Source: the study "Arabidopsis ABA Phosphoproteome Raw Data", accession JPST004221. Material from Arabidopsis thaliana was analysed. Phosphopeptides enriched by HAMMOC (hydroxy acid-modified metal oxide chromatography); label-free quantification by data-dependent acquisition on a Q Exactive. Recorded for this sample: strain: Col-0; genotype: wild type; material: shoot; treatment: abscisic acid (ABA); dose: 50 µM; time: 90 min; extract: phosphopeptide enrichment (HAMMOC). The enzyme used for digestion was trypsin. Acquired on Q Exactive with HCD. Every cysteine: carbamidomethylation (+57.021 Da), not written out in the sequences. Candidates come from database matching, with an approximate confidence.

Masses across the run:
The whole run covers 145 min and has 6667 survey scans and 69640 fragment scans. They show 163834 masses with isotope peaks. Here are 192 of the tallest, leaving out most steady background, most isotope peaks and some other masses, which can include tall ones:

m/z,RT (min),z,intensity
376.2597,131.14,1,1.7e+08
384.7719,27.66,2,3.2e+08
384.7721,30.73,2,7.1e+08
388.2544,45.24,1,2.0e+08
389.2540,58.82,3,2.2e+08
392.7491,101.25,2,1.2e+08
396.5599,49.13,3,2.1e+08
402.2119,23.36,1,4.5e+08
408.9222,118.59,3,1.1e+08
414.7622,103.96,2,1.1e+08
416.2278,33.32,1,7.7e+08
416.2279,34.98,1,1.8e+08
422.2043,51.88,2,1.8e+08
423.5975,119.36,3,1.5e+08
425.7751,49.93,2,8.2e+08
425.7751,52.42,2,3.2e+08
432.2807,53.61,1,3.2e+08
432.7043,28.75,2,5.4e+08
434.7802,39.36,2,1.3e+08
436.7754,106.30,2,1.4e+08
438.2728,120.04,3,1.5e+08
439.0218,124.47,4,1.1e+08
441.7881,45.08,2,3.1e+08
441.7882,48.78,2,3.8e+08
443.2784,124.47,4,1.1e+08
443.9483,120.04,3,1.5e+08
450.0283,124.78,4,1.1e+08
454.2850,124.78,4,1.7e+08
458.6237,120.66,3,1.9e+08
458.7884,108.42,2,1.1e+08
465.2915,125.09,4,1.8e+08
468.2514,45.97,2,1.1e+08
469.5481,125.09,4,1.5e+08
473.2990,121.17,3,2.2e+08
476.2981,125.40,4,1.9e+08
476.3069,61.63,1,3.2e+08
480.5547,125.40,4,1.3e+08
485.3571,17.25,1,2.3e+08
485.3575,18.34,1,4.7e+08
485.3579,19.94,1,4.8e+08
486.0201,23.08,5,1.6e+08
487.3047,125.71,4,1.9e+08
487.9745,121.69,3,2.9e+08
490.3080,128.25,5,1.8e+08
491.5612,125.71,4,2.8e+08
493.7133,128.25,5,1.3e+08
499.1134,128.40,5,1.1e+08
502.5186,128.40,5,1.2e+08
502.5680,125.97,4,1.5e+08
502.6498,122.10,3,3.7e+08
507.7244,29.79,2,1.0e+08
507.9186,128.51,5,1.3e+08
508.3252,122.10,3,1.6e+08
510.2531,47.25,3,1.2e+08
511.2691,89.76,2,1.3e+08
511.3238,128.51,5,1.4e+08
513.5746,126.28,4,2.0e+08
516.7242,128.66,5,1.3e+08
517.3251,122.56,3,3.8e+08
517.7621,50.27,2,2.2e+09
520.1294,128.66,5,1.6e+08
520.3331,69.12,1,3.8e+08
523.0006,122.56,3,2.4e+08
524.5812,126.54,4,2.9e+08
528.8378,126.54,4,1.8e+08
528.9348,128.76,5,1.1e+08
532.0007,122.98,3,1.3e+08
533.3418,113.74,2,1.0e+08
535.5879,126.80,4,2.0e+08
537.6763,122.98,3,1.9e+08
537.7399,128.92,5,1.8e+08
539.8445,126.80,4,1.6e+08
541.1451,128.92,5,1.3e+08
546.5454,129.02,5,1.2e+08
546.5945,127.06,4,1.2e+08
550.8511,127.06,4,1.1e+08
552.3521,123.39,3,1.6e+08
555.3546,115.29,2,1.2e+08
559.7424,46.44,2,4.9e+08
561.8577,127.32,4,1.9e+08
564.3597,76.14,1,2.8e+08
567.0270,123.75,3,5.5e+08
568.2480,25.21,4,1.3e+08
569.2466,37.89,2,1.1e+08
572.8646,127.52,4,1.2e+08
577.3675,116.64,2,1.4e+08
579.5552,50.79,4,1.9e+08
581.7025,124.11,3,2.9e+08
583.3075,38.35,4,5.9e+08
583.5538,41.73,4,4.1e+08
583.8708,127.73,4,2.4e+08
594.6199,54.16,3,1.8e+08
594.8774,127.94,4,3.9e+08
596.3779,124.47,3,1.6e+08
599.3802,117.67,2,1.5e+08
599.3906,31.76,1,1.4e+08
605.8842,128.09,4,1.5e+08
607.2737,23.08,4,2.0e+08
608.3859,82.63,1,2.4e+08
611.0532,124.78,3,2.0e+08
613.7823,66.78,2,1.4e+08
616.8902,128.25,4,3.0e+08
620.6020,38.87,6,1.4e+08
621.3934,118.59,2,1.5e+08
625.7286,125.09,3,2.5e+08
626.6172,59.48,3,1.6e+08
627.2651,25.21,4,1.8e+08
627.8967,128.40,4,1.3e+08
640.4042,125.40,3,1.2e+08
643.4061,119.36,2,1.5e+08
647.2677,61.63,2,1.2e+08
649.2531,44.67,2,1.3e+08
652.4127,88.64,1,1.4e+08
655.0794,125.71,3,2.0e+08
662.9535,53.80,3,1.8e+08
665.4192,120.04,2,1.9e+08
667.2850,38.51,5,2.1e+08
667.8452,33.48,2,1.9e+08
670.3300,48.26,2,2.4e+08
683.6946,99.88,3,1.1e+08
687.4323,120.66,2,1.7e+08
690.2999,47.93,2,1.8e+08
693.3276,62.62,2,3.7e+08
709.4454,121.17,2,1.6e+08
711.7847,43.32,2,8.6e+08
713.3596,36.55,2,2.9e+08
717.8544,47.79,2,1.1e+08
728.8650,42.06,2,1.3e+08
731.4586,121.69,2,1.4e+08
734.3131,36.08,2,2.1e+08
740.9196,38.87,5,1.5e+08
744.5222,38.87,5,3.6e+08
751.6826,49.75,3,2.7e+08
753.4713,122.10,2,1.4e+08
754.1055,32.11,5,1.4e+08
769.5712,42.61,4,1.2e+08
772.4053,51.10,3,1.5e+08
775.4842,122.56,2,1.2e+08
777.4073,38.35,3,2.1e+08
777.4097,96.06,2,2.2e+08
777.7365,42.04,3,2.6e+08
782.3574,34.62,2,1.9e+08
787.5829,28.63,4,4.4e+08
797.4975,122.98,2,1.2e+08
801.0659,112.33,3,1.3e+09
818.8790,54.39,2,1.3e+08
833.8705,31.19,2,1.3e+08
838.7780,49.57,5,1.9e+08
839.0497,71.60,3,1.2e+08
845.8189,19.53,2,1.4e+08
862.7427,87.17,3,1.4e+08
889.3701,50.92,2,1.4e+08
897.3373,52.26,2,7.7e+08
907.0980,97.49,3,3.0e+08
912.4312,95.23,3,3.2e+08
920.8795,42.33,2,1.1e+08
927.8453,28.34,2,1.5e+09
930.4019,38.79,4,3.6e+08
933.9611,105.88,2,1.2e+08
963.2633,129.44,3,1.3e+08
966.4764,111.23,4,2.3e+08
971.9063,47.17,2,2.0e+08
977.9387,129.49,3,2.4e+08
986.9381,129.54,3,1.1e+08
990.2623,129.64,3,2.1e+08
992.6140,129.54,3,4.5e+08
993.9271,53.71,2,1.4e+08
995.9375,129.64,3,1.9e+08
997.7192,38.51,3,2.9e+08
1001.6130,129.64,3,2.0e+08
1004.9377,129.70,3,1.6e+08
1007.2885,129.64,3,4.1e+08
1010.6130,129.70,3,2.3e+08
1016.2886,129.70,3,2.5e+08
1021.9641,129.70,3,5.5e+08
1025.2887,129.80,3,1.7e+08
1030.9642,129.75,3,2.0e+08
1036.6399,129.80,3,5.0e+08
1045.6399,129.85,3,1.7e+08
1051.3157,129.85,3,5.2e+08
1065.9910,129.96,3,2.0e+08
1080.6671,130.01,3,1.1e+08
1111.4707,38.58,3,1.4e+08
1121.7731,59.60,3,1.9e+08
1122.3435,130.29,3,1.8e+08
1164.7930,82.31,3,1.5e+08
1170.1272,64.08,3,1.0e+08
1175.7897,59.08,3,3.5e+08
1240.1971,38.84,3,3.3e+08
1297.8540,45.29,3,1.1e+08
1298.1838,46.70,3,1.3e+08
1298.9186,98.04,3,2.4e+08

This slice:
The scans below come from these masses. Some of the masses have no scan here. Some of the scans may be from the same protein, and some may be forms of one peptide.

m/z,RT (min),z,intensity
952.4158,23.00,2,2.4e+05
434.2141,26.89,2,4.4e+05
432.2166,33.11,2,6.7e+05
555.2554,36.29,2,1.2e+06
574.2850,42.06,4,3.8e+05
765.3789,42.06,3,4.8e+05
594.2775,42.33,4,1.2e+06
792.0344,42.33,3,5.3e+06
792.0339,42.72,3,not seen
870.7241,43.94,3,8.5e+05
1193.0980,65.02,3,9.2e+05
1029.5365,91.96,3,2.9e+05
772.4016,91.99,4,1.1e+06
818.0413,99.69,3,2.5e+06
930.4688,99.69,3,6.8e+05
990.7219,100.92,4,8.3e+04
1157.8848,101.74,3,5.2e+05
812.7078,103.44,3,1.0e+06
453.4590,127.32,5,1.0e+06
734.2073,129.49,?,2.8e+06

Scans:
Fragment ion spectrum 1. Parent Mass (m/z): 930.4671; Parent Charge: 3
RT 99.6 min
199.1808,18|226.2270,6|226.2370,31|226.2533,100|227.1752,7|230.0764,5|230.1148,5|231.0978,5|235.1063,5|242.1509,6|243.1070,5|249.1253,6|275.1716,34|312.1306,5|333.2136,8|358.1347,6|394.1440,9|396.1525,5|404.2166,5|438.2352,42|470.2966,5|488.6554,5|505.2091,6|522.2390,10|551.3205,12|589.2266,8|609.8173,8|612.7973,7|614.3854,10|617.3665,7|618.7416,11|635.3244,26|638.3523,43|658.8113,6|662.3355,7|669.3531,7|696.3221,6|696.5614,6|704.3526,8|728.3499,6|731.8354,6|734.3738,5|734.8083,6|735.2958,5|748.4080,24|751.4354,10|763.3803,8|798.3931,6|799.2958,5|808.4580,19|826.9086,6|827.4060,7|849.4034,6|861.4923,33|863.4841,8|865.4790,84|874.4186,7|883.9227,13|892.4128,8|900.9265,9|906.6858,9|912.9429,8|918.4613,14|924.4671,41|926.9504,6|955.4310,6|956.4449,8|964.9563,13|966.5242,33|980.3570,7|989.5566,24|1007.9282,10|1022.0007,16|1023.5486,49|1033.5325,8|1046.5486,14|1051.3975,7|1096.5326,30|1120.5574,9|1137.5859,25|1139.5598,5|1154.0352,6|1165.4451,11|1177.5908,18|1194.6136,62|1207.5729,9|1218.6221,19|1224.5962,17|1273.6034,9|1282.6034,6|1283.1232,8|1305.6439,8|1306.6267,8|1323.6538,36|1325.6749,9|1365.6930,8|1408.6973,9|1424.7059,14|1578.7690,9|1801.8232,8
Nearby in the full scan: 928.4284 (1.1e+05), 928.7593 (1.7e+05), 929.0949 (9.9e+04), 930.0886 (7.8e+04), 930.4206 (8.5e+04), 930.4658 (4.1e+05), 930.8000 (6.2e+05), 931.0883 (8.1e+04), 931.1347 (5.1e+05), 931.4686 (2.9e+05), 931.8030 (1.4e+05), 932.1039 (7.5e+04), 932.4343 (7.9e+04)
Plausible peptides:
1. IIKDFMIQGGDFTEGNGTGGISIYGAK: very high, 99%
Interpreted peaks: 275.17 is y3, 438.24 is y4, 551.32 is y5, 638.35 is y6, 751.44 is y7, 808.46 is y8, 865.48 is y9, 966.52 is y10, 1023.55 is y11, 1137.59 is y12, 1194.61 is y13, 1323.65 is y14, 662.34 is y14++, 1424.71 is y15, 900.93 is y19++, 964.96 is y20++, 227.18 is b2, 470.30 is b4, 617.37 is b5, 748.41 is b6, 861.49 is b7, 989.56 is b8, 1218.62 is b11, 609.82 is b11++, 1365.69 is b12, 798.39 is b14++, 826.91 is b15++, 883.92 is b16++, 1120.56 is y12-NH3, 1177.59 is y13-NH3, 1305.64 is y14-H2O, 1306.63 is y14-NH3, 892.41 is y19-NH3++, 956.44 is y20-NH3++, 1273.60 is y25-NH3++, 199.18 is a2, 924.47 is precursor-H2O+++, 230.08 is int. GGD, 231.10 is int. TE, 242.15 is int. IQ, 243.11 is int. QGG, 249.13 is int. FT, 358.13 is int. QGGD, 394.14 is int. DFM, 522.24 is int. KDFM, 827.41 is b15++ iso1

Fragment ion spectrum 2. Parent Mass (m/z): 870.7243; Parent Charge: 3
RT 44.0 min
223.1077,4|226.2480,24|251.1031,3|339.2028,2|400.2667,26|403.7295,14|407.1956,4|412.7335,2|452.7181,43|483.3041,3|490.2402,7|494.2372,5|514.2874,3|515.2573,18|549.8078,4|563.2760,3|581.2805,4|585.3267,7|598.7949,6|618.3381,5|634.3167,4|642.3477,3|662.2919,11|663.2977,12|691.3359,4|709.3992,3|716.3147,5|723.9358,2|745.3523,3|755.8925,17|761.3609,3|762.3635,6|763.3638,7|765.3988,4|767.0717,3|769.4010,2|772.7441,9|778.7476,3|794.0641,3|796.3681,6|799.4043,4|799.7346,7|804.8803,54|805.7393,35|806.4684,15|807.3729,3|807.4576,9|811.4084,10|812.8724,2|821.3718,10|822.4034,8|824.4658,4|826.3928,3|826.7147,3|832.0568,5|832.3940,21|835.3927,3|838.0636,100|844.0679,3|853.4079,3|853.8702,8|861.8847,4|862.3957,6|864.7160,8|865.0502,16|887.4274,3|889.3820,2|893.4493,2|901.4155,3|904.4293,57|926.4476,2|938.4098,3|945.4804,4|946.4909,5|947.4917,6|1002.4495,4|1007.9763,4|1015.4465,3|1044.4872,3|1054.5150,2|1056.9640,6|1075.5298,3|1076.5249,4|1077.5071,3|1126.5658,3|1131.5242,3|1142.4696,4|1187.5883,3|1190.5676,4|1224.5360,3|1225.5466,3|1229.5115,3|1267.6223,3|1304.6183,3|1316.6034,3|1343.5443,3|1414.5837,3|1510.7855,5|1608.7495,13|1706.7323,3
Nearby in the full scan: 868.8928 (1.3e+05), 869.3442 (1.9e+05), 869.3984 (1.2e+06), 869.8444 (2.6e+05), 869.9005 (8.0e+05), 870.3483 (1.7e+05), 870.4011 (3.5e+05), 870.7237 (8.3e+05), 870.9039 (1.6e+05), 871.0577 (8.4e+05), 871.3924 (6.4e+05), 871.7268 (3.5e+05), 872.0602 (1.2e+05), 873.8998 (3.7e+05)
Plausible peptides:
1. RS(ph)YTKPLQAAANSGT(ph)PPET(ph)PKR: low, 60%
2. RSYT(ph)KPLQAAANSGT(ph)PPET(ph)PKR: low, 40%
Positional isomers that this scan does not fully resolve.
Interpreted peaks for the leading candidate: 400.27 is y3, 581.28 is y4, 807.37 is y6, 904.43 is y7, 452.72 is y7++, 1142.47 is y9, 1229.51 is y10, 1343.54 is y11, 1414.58 is y12, 716.31 is b5, 926.45 is b7, 1054.52 is b8, 563.28 is b9++, 598.79 is b10++, 1267.62 is b11, 634.32 is b11++, 691.34 is b12++, 763.36 is b14++, 1706.73 is b15, 853.87 is b15++, 1015.45 is b18++, 483.30 is y4-H3PO4, 709.40 is y6-H3PO4, 403.73 is y7-H3PO4++, 494.24 is y8-H3PO4++, 1044.49 is y9-H3PO4, 1131.52 is y10-H3PO4, 1316.60 is y12-H3PO4, 490.24 is b4-H3PO4, 618.34 is b5-H3PO4, 514.29 is b9-H3PO4++, 549.81 is b10-H3PO4++, 585.33 is b11-H3PO4++, 642.35 is b12-H3PO4++, 1608.75 is b15-H3PO4, 804.88 is b15-H3PO4++, 853.41 is b16-H3PO4++, 1056.96 is b19-H3PO4++, 838.06 is precursor-H3PO4+++, 864.72 is precursor-H2O+++, 865.05 is precursor-NH3+++, 339.20 is int. PLQ

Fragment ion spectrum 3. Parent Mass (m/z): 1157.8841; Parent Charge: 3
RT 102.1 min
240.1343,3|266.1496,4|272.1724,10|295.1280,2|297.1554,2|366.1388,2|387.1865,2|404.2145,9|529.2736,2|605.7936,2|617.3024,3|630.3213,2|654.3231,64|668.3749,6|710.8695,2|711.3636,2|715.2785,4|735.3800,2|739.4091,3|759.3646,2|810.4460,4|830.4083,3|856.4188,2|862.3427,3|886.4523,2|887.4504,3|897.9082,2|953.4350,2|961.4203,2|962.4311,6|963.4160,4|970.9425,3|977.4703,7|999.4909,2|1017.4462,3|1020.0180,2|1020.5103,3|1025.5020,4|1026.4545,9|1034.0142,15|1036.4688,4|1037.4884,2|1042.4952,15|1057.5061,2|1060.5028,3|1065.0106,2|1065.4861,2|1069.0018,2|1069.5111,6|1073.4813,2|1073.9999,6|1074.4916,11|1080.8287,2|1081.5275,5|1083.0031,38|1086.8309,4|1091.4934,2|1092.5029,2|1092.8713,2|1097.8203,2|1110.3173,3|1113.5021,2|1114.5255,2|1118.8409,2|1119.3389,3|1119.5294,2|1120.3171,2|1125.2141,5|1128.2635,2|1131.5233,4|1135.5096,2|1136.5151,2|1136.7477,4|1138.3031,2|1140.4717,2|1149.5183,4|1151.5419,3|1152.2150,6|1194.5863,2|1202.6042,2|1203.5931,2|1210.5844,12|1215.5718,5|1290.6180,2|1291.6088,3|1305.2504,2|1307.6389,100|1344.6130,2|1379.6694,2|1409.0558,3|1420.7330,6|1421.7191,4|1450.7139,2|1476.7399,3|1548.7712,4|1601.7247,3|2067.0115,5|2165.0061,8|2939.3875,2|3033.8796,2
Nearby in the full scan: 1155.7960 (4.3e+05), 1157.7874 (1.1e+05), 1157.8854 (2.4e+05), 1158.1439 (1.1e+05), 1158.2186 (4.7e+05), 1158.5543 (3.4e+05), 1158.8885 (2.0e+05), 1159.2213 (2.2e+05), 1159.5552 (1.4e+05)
Plausible peptides:
1. S(ph)PEHALFTKPVYDQTEQLPPAPWETQEPR: very high, 99%
Interpreted peaks: 272.17 is y2, 529.27 is y4, 630.32 is y5, 759.36 is y6, 1042.50 is y8, 1210.58 is y10, 605.79 is y10++, 1307.64 is y11, 654.32 is y11++, 1420.73 is y12, 710.87 is y12++, 1548.77 is y13, 715.28 is b6, 862.34 is b7, 1091.49 is b9, 897.91 is b15++, 962.43 is b16++, 1026.45 is b17++, 2165.01 is b18, 1083.00 is b18++, 1131.52 is b19++, 1215.57 is b21++, 1290.62 is y11-NH3, 830.41 is y14-H2O++, 617.30 is b6-H3PO4, 1073.48 is b9-H2O, 953.44 is b16-H2O++, 977.47 is b17-H3PO4++, 1017.45 is b17-H2O++, 2067.01 is b18-H3PO4, 1034.01 is b18-H3PO4++, 1074.00 is b18-H2O++, 1074.49 is b18-NH3++, 1125.21 is precursor-H3PO4+++, 1152.22 is precursor-NH3+++, 266.15 is int. PPA, 1092.50 is b9 iso1

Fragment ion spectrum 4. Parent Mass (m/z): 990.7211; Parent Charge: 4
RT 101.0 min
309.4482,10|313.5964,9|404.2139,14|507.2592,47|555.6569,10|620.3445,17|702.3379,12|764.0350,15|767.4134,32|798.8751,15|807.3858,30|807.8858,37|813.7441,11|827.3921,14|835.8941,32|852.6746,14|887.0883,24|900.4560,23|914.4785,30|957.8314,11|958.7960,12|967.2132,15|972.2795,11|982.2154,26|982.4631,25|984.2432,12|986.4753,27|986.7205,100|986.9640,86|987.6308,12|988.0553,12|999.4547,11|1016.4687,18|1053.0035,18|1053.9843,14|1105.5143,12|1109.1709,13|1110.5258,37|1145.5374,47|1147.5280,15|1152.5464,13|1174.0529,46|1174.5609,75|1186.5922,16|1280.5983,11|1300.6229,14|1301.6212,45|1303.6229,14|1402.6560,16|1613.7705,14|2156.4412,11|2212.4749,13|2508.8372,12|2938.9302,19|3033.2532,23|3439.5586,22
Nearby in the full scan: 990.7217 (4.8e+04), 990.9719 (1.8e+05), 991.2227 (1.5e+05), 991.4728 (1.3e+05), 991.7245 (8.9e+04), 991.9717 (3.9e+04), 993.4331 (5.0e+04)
Plausible peptides:
1. FEDENFTLKHTGPGILSM(ox)ANAGPNTN(deam)GSQFFICTVK: high, 85%
Interpreted peaks: 507.26 is y4, 620.34 is y5, 767.41 is y6, 914.48 is y7, 1186.59 is y10, 1301.62 is y11, 1402.66 is y12, 1613.77 is y14, 807.39 is y14++, 835.89 is y15++, 900.46 is b16++, 1053.00 is b19++, 702.34 is b19+++, 1145.54 is b21++, 764.04 is b21+++, 1174.05 is b22++, 887.09 is b25+++, 798.88 is y14-NH3++, 827.39 is y15-NH3++, 807.89 is y14++ iso1, 1174.56 is b22++ iso1

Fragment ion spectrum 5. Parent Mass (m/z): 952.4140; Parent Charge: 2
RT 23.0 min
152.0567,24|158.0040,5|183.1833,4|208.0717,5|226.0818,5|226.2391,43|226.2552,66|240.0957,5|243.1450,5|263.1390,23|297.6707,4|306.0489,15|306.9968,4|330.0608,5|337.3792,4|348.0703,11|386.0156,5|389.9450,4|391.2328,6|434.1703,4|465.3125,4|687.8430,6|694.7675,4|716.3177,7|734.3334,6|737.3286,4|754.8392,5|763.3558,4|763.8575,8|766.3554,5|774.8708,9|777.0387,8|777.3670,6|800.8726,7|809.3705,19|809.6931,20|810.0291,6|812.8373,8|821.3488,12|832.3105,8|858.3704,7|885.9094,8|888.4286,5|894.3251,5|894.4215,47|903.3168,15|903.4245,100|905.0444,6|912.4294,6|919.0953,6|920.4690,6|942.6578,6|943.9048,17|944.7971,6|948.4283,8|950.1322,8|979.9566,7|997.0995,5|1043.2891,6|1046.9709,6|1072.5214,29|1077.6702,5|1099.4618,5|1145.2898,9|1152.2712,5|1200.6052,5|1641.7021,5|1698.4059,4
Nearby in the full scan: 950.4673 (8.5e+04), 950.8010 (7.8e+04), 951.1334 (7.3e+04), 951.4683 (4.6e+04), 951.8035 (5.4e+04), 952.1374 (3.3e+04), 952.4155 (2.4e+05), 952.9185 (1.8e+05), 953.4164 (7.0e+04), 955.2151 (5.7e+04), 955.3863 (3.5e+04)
Plausible peptides:
1. TSS(ph)SSSSKPNNQNNKPF: low, 40%
2. T(ph)SSSSSSKPNNQNNKPF: very low, 25%
3. TSSSS(ph)SSKPNNQNNKPF: very low, 10%
4. TSSS(ph)SSSKPNNQNNKPF: very low, 10%
Positional isomers that this scan does not fully resolve.
Interpreted peaks for the leading candidate: 263.14 is y2, 391.23 is y3, 1072.52 is y9, 1200.61 is y10, 687.84 is y12++, 774.87 is y14++, 858.37 is y15++, 832.31 is b8, 1641.70 is b15, 821.35 is b15++, 766.36 is y14-NH3++, 809.37 is y15-H3PO4++, 734.33 is b8-H3PO4, 812.84 is b15-NH3++, 903.42 is precursor-H3PO4++, 943.90 is precursor-NH3++

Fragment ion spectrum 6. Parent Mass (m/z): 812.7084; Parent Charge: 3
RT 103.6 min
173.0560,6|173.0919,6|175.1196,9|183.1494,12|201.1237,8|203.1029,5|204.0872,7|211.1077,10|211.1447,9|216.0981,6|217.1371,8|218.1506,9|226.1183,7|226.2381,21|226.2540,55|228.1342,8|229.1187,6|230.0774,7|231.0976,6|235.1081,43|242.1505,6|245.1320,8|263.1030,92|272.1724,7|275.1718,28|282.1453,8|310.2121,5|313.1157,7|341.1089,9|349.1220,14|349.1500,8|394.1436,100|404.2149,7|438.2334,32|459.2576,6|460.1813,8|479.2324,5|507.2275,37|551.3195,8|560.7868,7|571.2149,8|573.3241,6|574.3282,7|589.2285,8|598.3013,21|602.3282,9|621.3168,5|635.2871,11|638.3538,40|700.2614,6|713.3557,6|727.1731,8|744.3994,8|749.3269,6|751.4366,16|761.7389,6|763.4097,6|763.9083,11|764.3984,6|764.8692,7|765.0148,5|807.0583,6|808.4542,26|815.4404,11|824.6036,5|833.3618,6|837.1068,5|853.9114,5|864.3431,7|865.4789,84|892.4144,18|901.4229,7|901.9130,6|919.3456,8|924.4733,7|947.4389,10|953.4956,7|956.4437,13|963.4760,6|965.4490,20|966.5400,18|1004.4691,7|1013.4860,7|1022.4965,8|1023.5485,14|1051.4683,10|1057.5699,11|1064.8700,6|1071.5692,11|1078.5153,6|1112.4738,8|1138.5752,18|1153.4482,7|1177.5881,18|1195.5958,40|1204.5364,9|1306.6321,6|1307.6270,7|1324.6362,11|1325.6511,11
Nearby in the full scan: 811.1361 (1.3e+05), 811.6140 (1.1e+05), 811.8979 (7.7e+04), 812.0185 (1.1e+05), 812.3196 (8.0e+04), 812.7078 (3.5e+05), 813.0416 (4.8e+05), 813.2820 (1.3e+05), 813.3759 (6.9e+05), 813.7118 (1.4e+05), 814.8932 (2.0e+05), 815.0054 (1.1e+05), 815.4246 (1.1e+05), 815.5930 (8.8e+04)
Against scan 1, this peptide measures about 353.28 Da lighter. Shared peaks include that scan's y3, y4, y5, y6, y7, y8, y9 and y11.
Plausible peptides:
1. DFMIQGGDFTEGN(deam)GTGGISIYGAK: very high, 99%
Interpreted peaks: 218.15 is y2, 275.17 is y3, 438.23 is y4, 551.32 is y5, 638.35 is y6, 751.44 is y7, 808.45 is y8, 865.48 is y9, 1023.55 is y11, 1138.58 is y12, 1195.60 is y13, 598.30 is y13++, 1324.64 is y14, 901.42 is y19++, 965.45 is y20++, 263.10 is b2, 394.14 is b3, 507.23 is b4, 635.29 is b5, 749.33 is b7, 1112.47 is b10, 201.12 is y2-NH3, 211.11 is y4-NH3++, 560.79 is y12-H2O++, 1177.59 is y13-H2O, 1306.63 is y14-H2O, 892.41 is y19-H2O++, 956.44 is y20-H2O++, 235.11 is a2, 479.23 is a4, 173.06 is int. GD, 203.10 is int. TE-CO, 216.10 is int. GTG, 217.14 is int. MI-CO, 228.13 is int. GGI, 230.08 is int. GGD, 231.10 is int. TE, 242.15 is int. IQ, 245.13 is int. MI, 1307.63 is y14-H2O iso1, 1325.65 is y14 iso1

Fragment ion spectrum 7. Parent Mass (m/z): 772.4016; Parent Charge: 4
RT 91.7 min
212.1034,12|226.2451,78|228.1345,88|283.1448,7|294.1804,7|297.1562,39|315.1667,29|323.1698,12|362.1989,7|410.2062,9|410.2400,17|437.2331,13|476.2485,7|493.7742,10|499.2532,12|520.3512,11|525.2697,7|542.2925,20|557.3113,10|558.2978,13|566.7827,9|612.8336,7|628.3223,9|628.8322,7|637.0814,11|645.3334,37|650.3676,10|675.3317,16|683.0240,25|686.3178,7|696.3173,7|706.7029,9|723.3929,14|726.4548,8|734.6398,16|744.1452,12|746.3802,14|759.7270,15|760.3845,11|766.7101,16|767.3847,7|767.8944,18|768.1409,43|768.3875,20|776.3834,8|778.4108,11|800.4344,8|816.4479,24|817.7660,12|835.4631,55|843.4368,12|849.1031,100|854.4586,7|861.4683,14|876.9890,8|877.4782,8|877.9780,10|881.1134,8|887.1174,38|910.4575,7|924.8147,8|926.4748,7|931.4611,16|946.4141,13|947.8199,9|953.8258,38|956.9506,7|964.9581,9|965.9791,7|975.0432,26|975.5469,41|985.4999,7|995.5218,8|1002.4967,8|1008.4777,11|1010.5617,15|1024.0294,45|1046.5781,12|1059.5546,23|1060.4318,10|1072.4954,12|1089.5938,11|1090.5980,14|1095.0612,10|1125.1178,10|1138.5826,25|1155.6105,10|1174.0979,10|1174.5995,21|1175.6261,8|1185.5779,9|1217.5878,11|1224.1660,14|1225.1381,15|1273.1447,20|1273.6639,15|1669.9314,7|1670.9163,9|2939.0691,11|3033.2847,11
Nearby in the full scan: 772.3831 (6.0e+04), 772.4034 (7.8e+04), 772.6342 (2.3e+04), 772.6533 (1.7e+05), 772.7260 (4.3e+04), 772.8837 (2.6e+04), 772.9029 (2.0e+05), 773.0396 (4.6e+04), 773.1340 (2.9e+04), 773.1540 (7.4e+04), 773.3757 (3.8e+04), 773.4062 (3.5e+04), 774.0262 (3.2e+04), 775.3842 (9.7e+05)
Plausible peptides:
1. NLSLNPTASAAPVT(ph)PPKKDDKPEDILFK: very high, 99%
Interpreted peaks: 294.18 is y2, 520.35 is y4, 861.47 is y7, 1669.93 is y14, 835.46 is y14++, 557.31 is y14+++, 1024.03 is y17++, 683.02 is y17+++, 1059.55 is y18++, 706.70 is y18+++, 1095.06 is y19++, 1138.58 is y20++, 1174.10 is y21++, 1273.14 is y23++, 849.10 is y23+++, 887.12 is y24+++, 924.81 is y25+++, 953.83 is y26+++, 228.13 is b2, 315.17 is b3, 542.29 is b5, 876.99 is y15-H3PO4++, 975.04 is y17-H3PO4++, 1010.56 is y18-H3PO4++, 1089.59 is y20-H3PO4++, 1125.12 is y21-H3PO4++, 1175.63 is y22-H3PO4++, 1224.17 is y23-H3PO4++, 297.16 is b3-H2O, 410.24 is b4-H2O, 525.27 is b5-NH3, 767.89 is precursor-H2O++++, 768.14 is precursor-NH3++++, 212.10 is int. NP, 499.25 is int. PTASAA, 768.39 is precursor-NH3++++ iso1, 975.55 is y17-H3PO4++ iso1, 1174.60 is y21++ iso1

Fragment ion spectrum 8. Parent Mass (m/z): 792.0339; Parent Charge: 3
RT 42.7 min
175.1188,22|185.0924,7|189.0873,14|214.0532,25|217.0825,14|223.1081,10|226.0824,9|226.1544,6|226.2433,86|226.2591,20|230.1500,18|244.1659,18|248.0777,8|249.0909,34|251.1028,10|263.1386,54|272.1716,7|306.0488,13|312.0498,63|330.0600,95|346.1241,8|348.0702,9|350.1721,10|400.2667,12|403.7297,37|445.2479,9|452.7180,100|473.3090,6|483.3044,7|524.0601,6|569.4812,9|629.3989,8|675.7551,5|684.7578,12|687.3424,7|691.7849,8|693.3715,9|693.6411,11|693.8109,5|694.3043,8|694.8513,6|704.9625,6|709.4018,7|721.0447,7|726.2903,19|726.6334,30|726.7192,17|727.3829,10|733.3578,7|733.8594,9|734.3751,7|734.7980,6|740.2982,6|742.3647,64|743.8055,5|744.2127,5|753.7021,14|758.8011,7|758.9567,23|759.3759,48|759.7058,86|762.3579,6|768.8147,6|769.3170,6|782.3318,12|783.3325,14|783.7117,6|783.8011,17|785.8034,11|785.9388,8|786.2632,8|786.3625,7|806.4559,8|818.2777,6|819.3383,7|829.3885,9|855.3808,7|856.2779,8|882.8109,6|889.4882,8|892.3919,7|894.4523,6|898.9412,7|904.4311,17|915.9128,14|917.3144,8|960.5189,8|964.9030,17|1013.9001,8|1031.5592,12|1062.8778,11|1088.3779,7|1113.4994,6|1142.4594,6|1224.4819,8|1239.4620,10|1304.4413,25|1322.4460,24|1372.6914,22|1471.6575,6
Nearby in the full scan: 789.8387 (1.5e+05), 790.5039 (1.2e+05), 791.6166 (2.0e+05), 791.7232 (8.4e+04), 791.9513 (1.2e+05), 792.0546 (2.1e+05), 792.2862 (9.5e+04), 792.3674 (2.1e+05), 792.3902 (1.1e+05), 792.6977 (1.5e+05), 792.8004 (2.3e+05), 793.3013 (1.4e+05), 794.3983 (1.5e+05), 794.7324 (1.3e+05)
Plausible peptides:
1. SYTKPLQAAANSGT(ph)PPET(ph)PKR: moderate, 80%
2. SYTKPLQAAANS(ph)GTPPET(ph)PKR: very low, 15%
Positional isomers that this scan does not fully resolve.
Interpreted peaks for the leading candidate: 175.12 is y1, 400.27 is y3, 904.43 is y7, 452.72 is y7++, 1142.46 is y9, 251.10 is b2, 889.49 is b8, 445.25 is b8++, 960.52 is b9, 1031.56 is b10, 483.30 is y4-H3PO4, 709.40 is y6-H3PO4, 806.46 is y7-H3PO4, 403.73 is y7-H3PO4++, 734.80 is y13-NH3++, 898.94 is y17-H3PO4++, 1372.69 is b14-H3PO4, 223.11 is a2, 759.38 is precursor-H3PO4+++, 786.36 is precursor-NH3+++, 759.71 is precursor-H3PO4+++ iso1

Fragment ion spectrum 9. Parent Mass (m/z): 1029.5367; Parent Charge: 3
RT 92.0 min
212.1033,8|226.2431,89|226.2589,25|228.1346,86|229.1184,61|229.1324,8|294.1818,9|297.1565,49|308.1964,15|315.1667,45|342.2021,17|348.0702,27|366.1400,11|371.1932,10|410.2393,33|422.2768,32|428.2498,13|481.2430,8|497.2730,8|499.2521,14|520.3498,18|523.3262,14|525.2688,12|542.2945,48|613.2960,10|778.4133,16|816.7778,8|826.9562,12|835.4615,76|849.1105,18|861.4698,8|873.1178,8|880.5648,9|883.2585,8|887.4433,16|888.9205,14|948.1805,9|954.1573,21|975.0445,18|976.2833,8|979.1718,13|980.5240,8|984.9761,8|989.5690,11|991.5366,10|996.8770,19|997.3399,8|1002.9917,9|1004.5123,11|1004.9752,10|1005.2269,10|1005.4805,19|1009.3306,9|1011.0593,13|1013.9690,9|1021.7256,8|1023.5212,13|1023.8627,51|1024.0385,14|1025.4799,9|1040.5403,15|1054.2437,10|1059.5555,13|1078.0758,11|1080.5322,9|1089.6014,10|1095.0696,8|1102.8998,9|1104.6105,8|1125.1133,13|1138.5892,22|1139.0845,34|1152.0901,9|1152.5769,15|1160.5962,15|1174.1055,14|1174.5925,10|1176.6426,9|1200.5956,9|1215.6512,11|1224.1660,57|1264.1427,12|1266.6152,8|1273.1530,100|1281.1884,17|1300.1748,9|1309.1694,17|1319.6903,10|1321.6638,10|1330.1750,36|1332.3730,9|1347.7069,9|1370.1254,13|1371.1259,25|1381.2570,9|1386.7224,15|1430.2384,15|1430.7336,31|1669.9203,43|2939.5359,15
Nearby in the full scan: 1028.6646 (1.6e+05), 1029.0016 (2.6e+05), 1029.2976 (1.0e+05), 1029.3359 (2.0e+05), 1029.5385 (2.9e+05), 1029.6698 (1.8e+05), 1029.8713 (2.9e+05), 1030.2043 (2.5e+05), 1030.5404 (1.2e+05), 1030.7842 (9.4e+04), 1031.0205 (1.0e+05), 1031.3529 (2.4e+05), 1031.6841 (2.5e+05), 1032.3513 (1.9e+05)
The same neutral mass as scan 7, in a different charge state and at about the same time. Recurring here: that scan's y14, y14++, y17++, y18++, y19++, y20++, y21++ and y23++.
Plausible peptides:
1. NLSLNPTASAAPVT(ph)PPKKDDKPEDILFK: very high, 99%
Interpreted peaks: 294.18 is y2, 520.35 is y4, 861.47 is y7, 989.57 is y8, 1347.71 is y11, 1669.92 is y14, 835.46 is y14++, 1024.04 is y17++, 1059.56 is y18++, 1095.07 is y19++, 1138.59 is y20++, 1174.11 is y21++, 1273.15 is y23++, 1330.18 is y24++, 1386.72 is y25++, 1430.24 is y26++, 228.13 is b2, 315.17 is b3, 428.25 is b4, 542.29 is b5, 1040.54 is b11, 826.96 is y14-NH3++, 975.04 is y17-H3PO4++, 1089.60 is y20-H3PO4++, 1125.11 is y21-H3PO4++, 1224.17 is y23-H3PO4++, 1264.14 is y23-H2O++, 1281.19 is y24-H3PO4++, 1321.66 is y24-NH3++, 1381.26 is y26-H3PO4++, 297.16 is b3-H2O, 410.24 is b4-H2O, 525.27 is b5-NH3, 1319.69 is b14-H3PO4, 996.88 is precursor-H3PO4+++, 1023.52 is precursor-H2O+++, 1023.86 is precursor-NH3+++, 212.10 is int. NP, 229.12 is int. DI, 342.20 is int. DIL, 499.25 is int. PTASAA, 1139.08 is y20++ iso1, 1430.73 is y26++ iso1

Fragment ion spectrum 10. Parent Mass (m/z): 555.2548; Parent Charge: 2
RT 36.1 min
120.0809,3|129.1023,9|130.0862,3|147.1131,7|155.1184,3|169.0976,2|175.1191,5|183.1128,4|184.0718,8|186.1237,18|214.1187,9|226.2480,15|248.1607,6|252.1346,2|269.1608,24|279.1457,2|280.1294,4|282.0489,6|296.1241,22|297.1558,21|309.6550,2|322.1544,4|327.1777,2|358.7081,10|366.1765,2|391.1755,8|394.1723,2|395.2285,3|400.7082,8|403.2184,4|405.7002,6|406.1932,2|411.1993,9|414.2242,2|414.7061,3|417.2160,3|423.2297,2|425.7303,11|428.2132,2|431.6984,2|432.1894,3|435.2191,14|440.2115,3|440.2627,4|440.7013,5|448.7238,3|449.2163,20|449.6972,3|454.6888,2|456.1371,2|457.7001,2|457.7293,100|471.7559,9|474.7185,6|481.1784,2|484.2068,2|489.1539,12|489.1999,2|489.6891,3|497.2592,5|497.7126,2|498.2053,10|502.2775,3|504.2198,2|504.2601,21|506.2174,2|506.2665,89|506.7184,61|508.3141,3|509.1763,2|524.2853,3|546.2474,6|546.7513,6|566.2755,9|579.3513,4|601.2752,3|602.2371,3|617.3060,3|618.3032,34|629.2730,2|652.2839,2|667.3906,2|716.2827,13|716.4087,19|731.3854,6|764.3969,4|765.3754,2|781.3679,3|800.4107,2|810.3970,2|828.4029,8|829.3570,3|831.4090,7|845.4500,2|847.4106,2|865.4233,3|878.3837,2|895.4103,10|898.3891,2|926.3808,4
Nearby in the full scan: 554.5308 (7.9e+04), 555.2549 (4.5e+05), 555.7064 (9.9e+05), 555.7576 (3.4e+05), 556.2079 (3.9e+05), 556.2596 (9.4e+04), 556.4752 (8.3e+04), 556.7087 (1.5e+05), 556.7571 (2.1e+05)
Plausible peptides:
1. S(ph)PEHALFTK: very high, 99%
Interpreted peaks: 147.11 is y1, 248.16 is y2, 395.23 is y3, 508.31 is y4, 579.35 is y5, 716.41 is y6, 358.71 is y6++, 845.45 is y7, 423.23 is y7++, 471.76 is y8++, 129.10 is y1-H2O, 130.09 is y1-NH3, 414.22 is y7-H2O++, 296.12 is b3-H3PO4, 504.22 is b5-H3PO4, 617.31 is b6-H3PO4, 865.42 is b8-H3PO4, 506.27 is precursor-H3PO4++, 546.25 is precursor-H2O++, 120.08 is immonium F, 546.75 is precursor-H2O++ iso1

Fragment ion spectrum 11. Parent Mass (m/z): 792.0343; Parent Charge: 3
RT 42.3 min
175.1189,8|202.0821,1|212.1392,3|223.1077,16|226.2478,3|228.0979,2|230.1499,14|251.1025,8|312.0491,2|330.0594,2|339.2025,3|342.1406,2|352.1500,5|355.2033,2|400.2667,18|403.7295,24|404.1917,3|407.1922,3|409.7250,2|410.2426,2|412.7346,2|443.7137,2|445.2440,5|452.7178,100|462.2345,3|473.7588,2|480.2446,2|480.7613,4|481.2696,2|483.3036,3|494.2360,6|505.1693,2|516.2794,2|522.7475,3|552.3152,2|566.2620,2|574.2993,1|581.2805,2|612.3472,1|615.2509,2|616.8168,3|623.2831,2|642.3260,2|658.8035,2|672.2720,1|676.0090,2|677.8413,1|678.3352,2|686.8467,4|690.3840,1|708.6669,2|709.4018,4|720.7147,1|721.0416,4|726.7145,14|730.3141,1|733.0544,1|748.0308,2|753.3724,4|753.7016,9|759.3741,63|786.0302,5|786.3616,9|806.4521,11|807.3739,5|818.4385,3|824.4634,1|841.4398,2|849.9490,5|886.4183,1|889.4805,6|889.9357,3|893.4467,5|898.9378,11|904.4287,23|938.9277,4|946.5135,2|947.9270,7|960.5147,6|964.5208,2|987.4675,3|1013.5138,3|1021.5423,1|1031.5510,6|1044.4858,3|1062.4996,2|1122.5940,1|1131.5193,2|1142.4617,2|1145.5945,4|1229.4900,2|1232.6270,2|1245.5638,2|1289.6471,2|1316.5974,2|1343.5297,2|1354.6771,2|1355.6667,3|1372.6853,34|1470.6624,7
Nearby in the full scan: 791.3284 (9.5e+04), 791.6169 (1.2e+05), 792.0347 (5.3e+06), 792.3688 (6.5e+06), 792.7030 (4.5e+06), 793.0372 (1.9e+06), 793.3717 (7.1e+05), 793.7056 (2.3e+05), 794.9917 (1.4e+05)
Plausible peptides:
1. SYTKPLQAAANSGT(ph)PPET(ph)PKR: very high, 99%
Interpreted peaks: 175.12 is y1, 400.27 is y3, 581.28 is y4, 807.37 is y6, 404.19 is y6++, 904.43 is y7, 452.72 is y7++, 1142.46 is y9, 1229.49 is y10, 615.25 is y10++, 1343.53 is y11, 672.27 is y11++, 947.93 is y17++, 1062.50 is y19++, 708.67 is y19+++, 251.10 is b2, 352.15 is b3, 480.24 is b4, 690.38 is b6, 818.44 is b7, 409.73 is b7++, 889.48 is b8, 445.24 is b8++, 960.51 is b9, 480.76 is b9++, 1031.55 is b10, 516.28 is b10++, 1145.59 is b11, 1232.63 is b12, 616.82 is b12++, 1289.65 is b13, 1470.66 is b14, 483.30 is y4-H3PO4, 612.35 is y5-H3PO4, 709.40 is y6-H3PO4, 355.20 is y6-H3PO4++, 806.45 is y7-H3PO4, 886.42 is y7-H2O, 403.73 is y7-H3PO4++, 443.71 is y7-H2O++, 987.47 is y8-H3PO4, 494.24 is y8-H3PO4++, 1044.49 is y9-H3PO4, 522.75 is y9-H3PO4++, 1131.52 is y10-H3PO4, 566.26 is y10-H3PO4++, 1245.56 is y11-H3PO4, 623.28 is y11-H3PO4++, 1316.60 is y12-H3PO4, 658.80 is y12-H3PO4++, 898.94 is y17-H3PO4++, 1013.51 is y19-H3PO4++, 462.23 is b4-H2O, 1372.69 is b14-H3PO4, 686.85 is b14-H3PO4++, 938.93 is b18-H3PO4++, 223.11 is a2, 759.37 is precursor-H3PO4+++, 786.03 is precursor-H2O+++, 786.36 is precursor-NH3+++, 202.08 is int. NS, 212.14 is int. TK-H2O, 230.15 is int. TK, 339.20 is int. PLQ, 410.24 is int. PLQA, 505.17 is int. T(ph)PPE, 552.32 is int. PLQAAA, 730.31 is int. PPET(ph)PK

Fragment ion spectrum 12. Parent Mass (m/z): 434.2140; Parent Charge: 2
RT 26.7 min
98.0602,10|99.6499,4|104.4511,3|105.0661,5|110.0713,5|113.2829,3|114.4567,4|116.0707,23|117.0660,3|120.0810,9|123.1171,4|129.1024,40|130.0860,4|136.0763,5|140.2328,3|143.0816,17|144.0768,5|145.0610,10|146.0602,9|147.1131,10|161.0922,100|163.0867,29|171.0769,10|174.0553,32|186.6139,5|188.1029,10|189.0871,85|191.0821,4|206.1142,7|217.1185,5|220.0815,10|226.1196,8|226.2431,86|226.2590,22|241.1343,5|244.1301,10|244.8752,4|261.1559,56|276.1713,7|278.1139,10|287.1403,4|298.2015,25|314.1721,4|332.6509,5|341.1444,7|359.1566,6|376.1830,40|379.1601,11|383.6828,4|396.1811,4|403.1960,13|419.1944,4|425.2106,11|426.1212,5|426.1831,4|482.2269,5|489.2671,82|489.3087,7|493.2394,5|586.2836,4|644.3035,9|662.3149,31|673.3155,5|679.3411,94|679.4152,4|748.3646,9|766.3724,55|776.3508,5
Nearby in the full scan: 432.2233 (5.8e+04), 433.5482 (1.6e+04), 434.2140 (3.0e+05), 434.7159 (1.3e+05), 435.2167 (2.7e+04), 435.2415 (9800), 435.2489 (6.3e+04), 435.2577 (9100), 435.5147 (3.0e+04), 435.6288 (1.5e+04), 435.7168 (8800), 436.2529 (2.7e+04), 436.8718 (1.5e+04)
Plausible peptides:
1. TSW(kyn)LDNK: high, 90%
Interpreted peaks: 147.11 is y1, 261.16 is y2, 376.18 is y3, 489.27 is y4, 679.34 is y5, 766.37 is y6, 189.09 is b2, 379.16 is b3, 129.10 is y1-H2O, 130.09 is y1-NH3, 244.13 is y2-NH3, 359.16 is y3-NH3, 662.31 is y5-NH3, 748.36 is y6-H2O, 171.08 is b2-H2O, 161.09 is a2, 425.21 is precursor-H2O++, 278.11 is int. SW(kyn), 419.19 is int. W(kyn)LD

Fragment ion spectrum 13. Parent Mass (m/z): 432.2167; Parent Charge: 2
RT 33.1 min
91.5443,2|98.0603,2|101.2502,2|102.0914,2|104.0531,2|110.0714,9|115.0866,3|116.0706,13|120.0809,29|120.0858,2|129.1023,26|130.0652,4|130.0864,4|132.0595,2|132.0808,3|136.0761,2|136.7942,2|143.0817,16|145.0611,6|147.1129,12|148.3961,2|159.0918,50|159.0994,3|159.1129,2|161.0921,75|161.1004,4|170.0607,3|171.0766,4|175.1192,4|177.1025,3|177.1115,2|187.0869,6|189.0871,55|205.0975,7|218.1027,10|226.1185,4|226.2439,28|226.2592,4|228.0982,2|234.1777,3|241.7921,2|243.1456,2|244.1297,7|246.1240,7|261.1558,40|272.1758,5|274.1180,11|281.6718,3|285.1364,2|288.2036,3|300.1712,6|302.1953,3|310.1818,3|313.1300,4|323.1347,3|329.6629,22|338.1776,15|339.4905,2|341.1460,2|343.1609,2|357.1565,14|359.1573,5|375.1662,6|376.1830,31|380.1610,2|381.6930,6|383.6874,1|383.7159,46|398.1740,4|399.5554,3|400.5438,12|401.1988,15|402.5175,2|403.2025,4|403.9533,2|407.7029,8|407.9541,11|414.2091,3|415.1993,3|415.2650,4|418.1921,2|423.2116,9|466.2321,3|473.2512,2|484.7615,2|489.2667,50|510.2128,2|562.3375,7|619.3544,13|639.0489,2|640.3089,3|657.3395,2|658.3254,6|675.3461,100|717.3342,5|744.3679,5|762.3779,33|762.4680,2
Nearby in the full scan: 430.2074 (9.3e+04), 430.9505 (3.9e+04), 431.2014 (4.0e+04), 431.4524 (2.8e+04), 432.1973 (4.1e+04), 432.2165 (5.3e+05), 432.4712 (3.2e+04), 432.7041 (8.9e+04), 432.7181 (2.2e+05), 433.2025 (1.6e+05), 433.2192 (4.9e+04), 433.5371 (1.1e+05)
Relative to scan 12, this peptide measures about 3.99 Da lighter. Shared peaks include that scan's b2, y1, y2, y3 and y4. Moved by the same mass: scan 12's b3 to 375.17, y5 to 675.35, y6 to 762.38.
Plausible peptides:
1. TSWLDNK: very high, 99%
Interpreted peaks: 147.11 is y1, 261.16 is y2, 376.18 is y3, 489.27 is y4, 675.35 is y5, 338.18 is y5++, 762.38 is y6, 381.69 is y6++, 189.09 is b2, 375.17 is b3, 129.10 is y1-H2O, 130.09 is y1-NH3, 243.15 is y2-H2O, 244.13 is y2-NH3, 359.16 is y3-NH3, 657.34 is y5-H2O, 658.33 is y5-NH3, 329.66 is y5-NH3++, 744.37 is y6-H2O, 171.08 is b2-H2O, 357.16 is b3-H2O, 161.09 is a2, 423.21 is precursor-H2O++, 246.12 is int. SW-CO, 272.18 is int. WL-CO, 274.12 is int. SW, 300.17 is int. WL, 343.16 is int. LDN, 415.20 is int. WLD, 159.09 is immonium W

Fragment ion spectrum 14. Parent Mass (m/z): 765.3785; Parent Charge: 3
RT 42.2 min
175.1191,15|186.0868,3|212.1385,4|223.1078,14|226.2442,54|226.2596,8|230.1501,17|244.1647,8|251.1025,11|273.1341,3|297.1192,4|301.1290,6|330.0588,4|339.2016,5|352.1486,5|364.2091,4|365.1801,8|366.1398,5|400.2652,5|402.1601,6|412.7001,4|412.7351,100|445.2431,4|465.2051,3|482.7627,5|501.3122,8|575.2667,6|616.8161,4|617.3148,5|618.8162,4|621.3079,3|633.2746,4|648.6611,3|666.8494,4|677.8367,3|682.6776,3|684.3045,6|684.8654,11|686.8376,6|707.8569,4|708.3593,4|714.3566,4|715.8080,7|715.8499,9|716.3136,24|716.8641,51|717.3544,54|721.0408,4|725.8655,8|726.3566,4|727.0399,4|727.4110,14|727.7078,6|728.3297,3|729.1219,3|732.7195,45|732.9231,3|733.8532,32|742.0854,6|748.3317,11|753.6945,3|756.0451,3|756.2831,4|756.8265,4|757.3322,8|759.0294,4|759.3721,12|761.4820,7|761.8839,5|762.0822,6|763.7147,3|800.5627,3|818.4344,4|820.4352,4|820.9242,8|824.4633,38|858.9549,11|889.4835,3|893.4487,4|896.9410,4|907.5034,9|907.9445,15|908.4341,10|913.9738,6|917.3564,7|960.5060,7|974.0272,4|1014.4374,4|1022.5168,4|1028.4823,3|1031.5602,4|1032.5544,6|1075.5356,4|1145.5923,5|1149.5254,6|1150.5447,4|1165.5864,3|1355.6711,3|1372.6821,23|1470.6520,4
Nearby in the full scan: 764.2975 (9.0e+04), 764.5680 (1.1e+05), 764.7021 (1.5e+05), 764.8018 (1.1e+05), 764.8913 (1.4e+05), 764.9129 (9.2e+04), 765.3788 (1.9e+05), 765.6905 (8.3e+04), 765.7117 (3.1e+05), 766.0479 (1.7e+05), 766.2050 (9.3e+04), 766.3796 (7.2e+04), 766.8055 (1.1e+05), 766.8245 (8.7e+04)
Against scan 11, the neutral mass is about 79.97 Da lighter. Recurring here: scan 11's b8++, b9, b10, b11, b12++, b14, y1 and y3. Moved by the same mass, divided by the ion's charge: scan 11's y4 to 501.31, y6 to 727.41, y6++ to 364.21, y7 to 824.46, y7++ to 412.74.
Plausible peptides:
1. SYTKPLQAAANSGT(ph)PPETPKR: very high, 98%
Interpreted peaks: 175.12 is y1, 400.27 is y3, 501.31 is y4, 727.41 is y6, 364.21 is y6++, 824.46 is y7, 412.74 is y7++, 1149.53 is y10, 575.27 is y10++, 907.94 is y17++, 1022.52 is y19++, 251.10 is b2, 352.15 is b3, 818.43 is b7, 889.48 is b8, 445.24 is b8++, 960.51 is b9, 1031.56 is b10, 1145.59 is b11, 616.82 is b12++, 1470.65 is b14, 907.50 is y8-H3PO4, 482.76 is y9-H3PO4++, 1165.59 is y11-H3PO4, 618.82 is y12-H3PO4++, 858.95 is y17-H3PO4++, 1372.68 is b14-H3PO4, 686.84 is b14-H3PO4++, 223.11 is a2, 732.72 is precursor-H3PO4+++, 759.37 is precursor-H2O+++, 186.09 is int. AN, 212.14 is int. TK-H2O, 230.15 is int. TK, 339.20 is int. PLQ, 617.31 is b12++ iso1

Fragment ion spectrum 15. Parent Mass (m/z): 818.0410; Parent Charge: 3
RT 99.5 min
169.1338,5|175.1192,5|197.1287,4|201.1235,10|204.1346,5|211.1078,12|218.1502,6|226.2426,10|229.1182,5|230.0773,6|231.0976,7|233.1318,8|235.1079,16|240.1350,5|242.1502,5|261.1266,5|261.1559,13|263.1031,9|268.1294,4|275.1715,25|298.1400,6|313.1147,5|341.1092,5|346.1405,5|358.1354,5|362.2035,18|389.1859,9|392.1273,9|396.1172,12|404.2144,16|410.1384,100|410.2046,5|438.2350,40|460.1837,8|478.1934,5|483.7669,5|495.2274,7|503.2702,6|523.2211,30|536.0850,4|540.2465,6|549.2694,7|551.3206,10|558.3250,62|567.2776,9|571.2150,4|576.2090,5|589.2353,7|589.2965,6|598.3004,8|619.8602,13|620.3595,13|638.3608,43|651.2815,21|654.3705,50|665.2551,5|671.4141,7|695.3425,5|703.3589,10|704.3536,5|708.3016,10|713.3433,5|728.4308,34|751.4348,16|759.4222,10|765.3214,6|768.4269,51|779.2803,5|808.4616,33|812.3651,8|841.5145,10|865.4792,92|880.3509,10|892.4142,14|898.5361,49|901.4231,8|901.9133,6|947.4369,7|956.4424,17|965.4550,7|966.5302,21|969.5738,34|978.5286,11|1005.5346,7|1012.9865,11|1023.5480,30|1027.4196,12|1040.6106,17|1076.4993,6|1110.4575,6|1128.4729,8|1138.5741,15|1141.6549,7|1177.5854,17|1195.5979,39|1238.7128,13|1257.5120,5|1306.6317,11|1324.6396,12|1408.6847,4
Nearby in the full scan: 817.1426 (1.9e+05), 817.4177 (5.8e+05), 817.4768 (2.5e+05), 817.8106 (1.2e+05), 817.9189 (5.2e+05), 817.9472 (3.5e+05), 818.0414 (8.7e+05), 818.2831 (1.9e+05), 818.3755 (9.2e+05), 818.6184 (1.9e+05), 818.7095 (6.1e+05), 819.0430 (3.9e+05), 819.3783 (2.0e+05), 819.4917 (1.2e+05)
Against scan 6, the neutral mass is about 16.00 Da heavier. Shared peaks include that scan's y9, y11, y12, y13, y13++, y14, y19++ and y20++. Moved by the same mass: scan 6's b3 to 410.14, b4 to 523.22, b5 to 651.28, b7 to 765.32, b10 to 1128.47.
Plausible peptides:
1. DFM(ox)IQGGDFTEGN(deam)GTGGISIYGAK: very high, 99%
Interpreted peaks: 218.15 is y2, 275.17 is y3, 438.24 is y4, 551.32 is y5, 751.43 is y7, 808.46 is y8, 865.48 is y9, 966.53 is y10, 483.77 is y10++, 1023.55 is y11, 1138.57 is y12, 1195.60 is y13, 598.30 is y13++, 1324.64 is y14, 713.34 is y15++, 901.42 is y19++, 965.46 is y20++, 263.10 is b2, 410.14 is b3, 523.22 is b4, 651.28 is b5, 708.30 is b6, 765.32 is b7, 880.35 is b8, 1027.42 is b9, 1128.47 is b10, 1257.51 is b11, 201.12 is y2-NH3, 211.11 is y4-NH3++, 1005.53 is y11-H2O, 503.27 is y11-H2O++, 1177.59 is y13-H2O, 589.30 is y13-H2O++, 1306.63 is y14-H2O, 892.41 is y19-H2O++, 956.44 is y20-H2O++, 1012.99 is y21-H2O++, 346.14 is b3-CH4SO, 392.13 is b3-H2O, 1110.46 is b10-H2O, 235.11 is a2, 495.23 is a4, 812.37 is precursor-NH3+++, 230.08 is int. GGD, 231.10 is int. TE, 233.13 is int. M(ox)I-CO, 242.15 is int. IQ, 261.13 is int. M(ox)I, 358.14 is int. QGGD, 389.19 is int. M(ox)IQ

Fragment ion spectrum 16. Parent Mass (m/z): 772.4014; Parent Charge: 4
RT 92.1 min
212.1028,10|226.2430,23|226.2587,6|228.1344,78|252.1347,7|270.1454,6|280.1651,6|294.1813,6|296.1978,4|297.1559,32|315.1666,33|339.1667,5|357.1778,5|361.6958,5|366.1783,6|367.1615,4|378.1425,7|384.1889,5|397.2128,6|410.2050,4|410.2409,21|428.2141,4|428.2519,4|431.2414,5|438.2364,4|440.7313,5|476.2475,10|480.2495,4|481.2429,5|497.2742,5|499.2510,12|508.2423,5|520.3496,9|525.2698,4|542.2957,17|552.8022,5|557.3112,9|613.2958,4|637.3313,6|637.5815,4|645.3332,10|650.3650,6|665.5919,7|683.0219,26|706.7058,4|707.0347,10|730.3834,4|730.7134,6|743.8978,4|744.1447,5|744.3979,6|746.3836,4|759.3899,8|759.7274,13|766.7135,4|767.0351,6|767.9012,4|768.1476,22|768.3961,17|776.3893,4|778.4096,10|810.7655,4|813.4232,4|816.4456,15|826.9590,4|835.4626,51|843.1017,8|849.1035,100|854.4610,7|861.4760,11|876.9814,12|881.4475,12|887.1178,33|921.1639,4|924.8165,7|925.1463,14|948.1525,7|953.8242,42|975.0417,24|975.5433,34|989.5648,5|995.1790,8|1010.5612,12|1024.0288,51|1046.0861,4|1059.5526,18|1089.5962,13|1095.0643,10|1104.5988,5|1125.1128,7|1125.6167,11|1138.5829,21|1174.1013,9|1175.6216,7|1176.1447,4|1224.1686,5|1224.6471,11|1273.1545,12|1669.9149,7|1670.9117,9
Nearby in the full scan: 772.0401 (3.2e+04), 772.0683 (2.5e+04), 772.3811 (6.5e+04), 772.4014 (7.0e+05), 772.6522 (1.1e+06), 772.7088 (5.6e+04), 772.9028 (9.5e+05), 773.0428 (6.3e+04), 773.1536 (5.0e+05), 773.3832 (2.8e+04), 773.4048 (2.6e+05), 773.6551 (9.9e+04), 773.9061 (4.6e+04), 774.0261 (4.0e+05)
The same precursor as scan 7 and at about the same time. Recurring here: that scan's y19++, y20++, y21++, y23++, y23+++, y24+++, y25+++ and y26+++.
Plausible peptides:
1. NLSLNPTASAAPVT(ph)PPKKDDKPEDILFK: very high, 99%
Interpreted peaks: 294.18 is y2, 520.35 is y4, 861.48 is y7, 431.24 is y7++, 989.56 is y8, 1104.60 is y9, 552.80 is y9++, 1669.91 is y14, 835.46 is y14++, 557.31 is y14+++, 1024.03 is y17++, 683.02 is y17+++, 1059.55 is y18++, 706.71 is y18+++, 1095.06 is y19++, 730.38 is y19+++, 1138.58 is y20++, 759.39 is y20+++, 1174.10 is y21++, 1273.15 is y23++, 849.10 is y23+++, 887.12 is y24+++, 924.82 is y25+++, 953.82 is y26+++, 228.13 is b2, 315.17 is b3, 428.25 is b4, 542.30 is b5, 826.96 is y14-NH3++, 876.98 is y15-H3PO4++, 975.04 is y17-H3PO4++, 1010.56 is y18-H3PO4++, 1046.09 is y19-H3PO4++, 1089.60 is y20-H3PO4++, 1125.11 is y21-H3PO4++, 1224.17 is y23-H3PO4++, 297.16 is b3-H2O, 410.24 is b4-H2O, 525.27 is b5-NH3, 881.45 is b9-NH3, 767.90 is precursor-H2O++++, 768.15 is precursor-NH3++++, 212.10 is int. NP, 252.13 is int. PTA-H2O, 270.15 is int. PTA, 357.18 is int. PTAS, 378.14 is int. PVT(ph), 384.19 is int. NPTA, 428.21 is int. PTASA, 499.25 is int. PTASAA, 707.03 is y18+++ iso1, 730.71 is y19+++ iso1, 759.73 is y20+++ iso1, 768.40 is precursor-NH3++++ iso1, 925.15 is y25+++ iso1, 975.54 is y17-H3PO4++ iso1, 1125.62 is y21-H3PO4++ iso1, 1670.91 is y14 iso1

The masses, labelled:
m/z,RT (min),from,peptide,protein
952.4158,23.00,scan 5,TSS(ph)SSSSKPNNQNNKPF (only a guess),"TOL3, if the peptide is right"
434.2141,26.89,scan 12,TSW(kyn)LDNK,CYP20-3
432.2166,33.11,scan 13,TSWLDNK,CYP20-3
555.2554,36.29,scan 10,S(ph)PEHALFTK,TOL3
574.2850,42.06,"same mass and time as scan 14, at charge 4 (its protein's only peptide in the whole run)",SYTKPLQAAANSGT(ph)PPETPKR,KIN14U (rests on one peptide)
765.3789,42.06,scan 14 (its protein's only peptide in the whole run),SYTKPLQAAANSGT(ph)PPETPKR,KIN14U (rests on one peptide)
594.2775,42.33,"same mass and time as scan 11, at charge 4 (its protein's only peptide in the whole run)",SYTKPLQAAANSGT(ph)PPET(ph)PKR,KIN14U (rests on one peptide)
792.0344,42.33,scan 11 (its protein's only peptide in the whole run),SYTKPLQAAANSGT(ph)PPET(ph)PKR,KIN14U (rests on one peptide)
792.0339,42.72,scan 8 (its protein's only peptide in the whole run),SYTKPLQAAANSGT(ph)PPET(ph)PKR (site uncertain),KIN14U (rests on one peptide)
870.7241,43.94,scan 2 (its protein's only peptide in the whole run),RS(ph)YTKPLQAAANSGT(ph)PPET(ph)PKR (site uncertain),KIN14U (rests on one peptide)
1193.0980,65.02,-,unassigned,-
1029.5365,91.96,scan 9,NLSLNPTASAAPVT(ph)PPKKDDKPEDILFK,TOL3
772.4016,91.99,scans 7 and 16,NLSLNPTASAAPVT(ph)PPKKDDKPEDILFK,TOL3
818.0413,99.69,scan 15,DFM(ox)IQGGDFTEGN(deam)GTGGISIYGAK,CYP20-3
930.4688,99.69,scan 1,IIKDFMIQGGDFTEGNGTGGISIYGAK,CYP20-3
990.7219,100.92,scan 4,FEDENFTLKHTGPGILSM(ox)ANAGPNTN(deam)GSQFFICTVK,CYP20-3
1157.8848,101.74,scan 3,S(ph)PEHALFTKPVYDQTEQLPPAPWETQEPR,TOL3
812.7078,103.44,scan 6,DFMIQGGDFTEGN(deam)GTGGISIYGAK,CYP20-3
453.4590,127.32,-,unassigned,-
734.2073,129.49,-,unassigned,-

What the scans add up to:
- Scans 1, 4, 6, 12, 13 and 15: 4 peptides of Peptidyl-prolyl cis-trans isomerase CYP20-3, chloroplastic (CYP20-3, P34791). These scans cover residues 147-216 of its 260 residues.
- Scans 2, 8, 11 and 14: 2 peptides of Kinesin-like protein KIN-14U (KIN14U, Q8W0Y9). These scans cover residues 559-580 of its 625 residues.
- Scans 3, 7, 9, 10 and 16: 3 peptides of TOM1-like protein 3 (TOL3, Q9LPL6). These scans cover residues 383-411 and 453-480 of its 506 residues. Scan 5 may belong here too.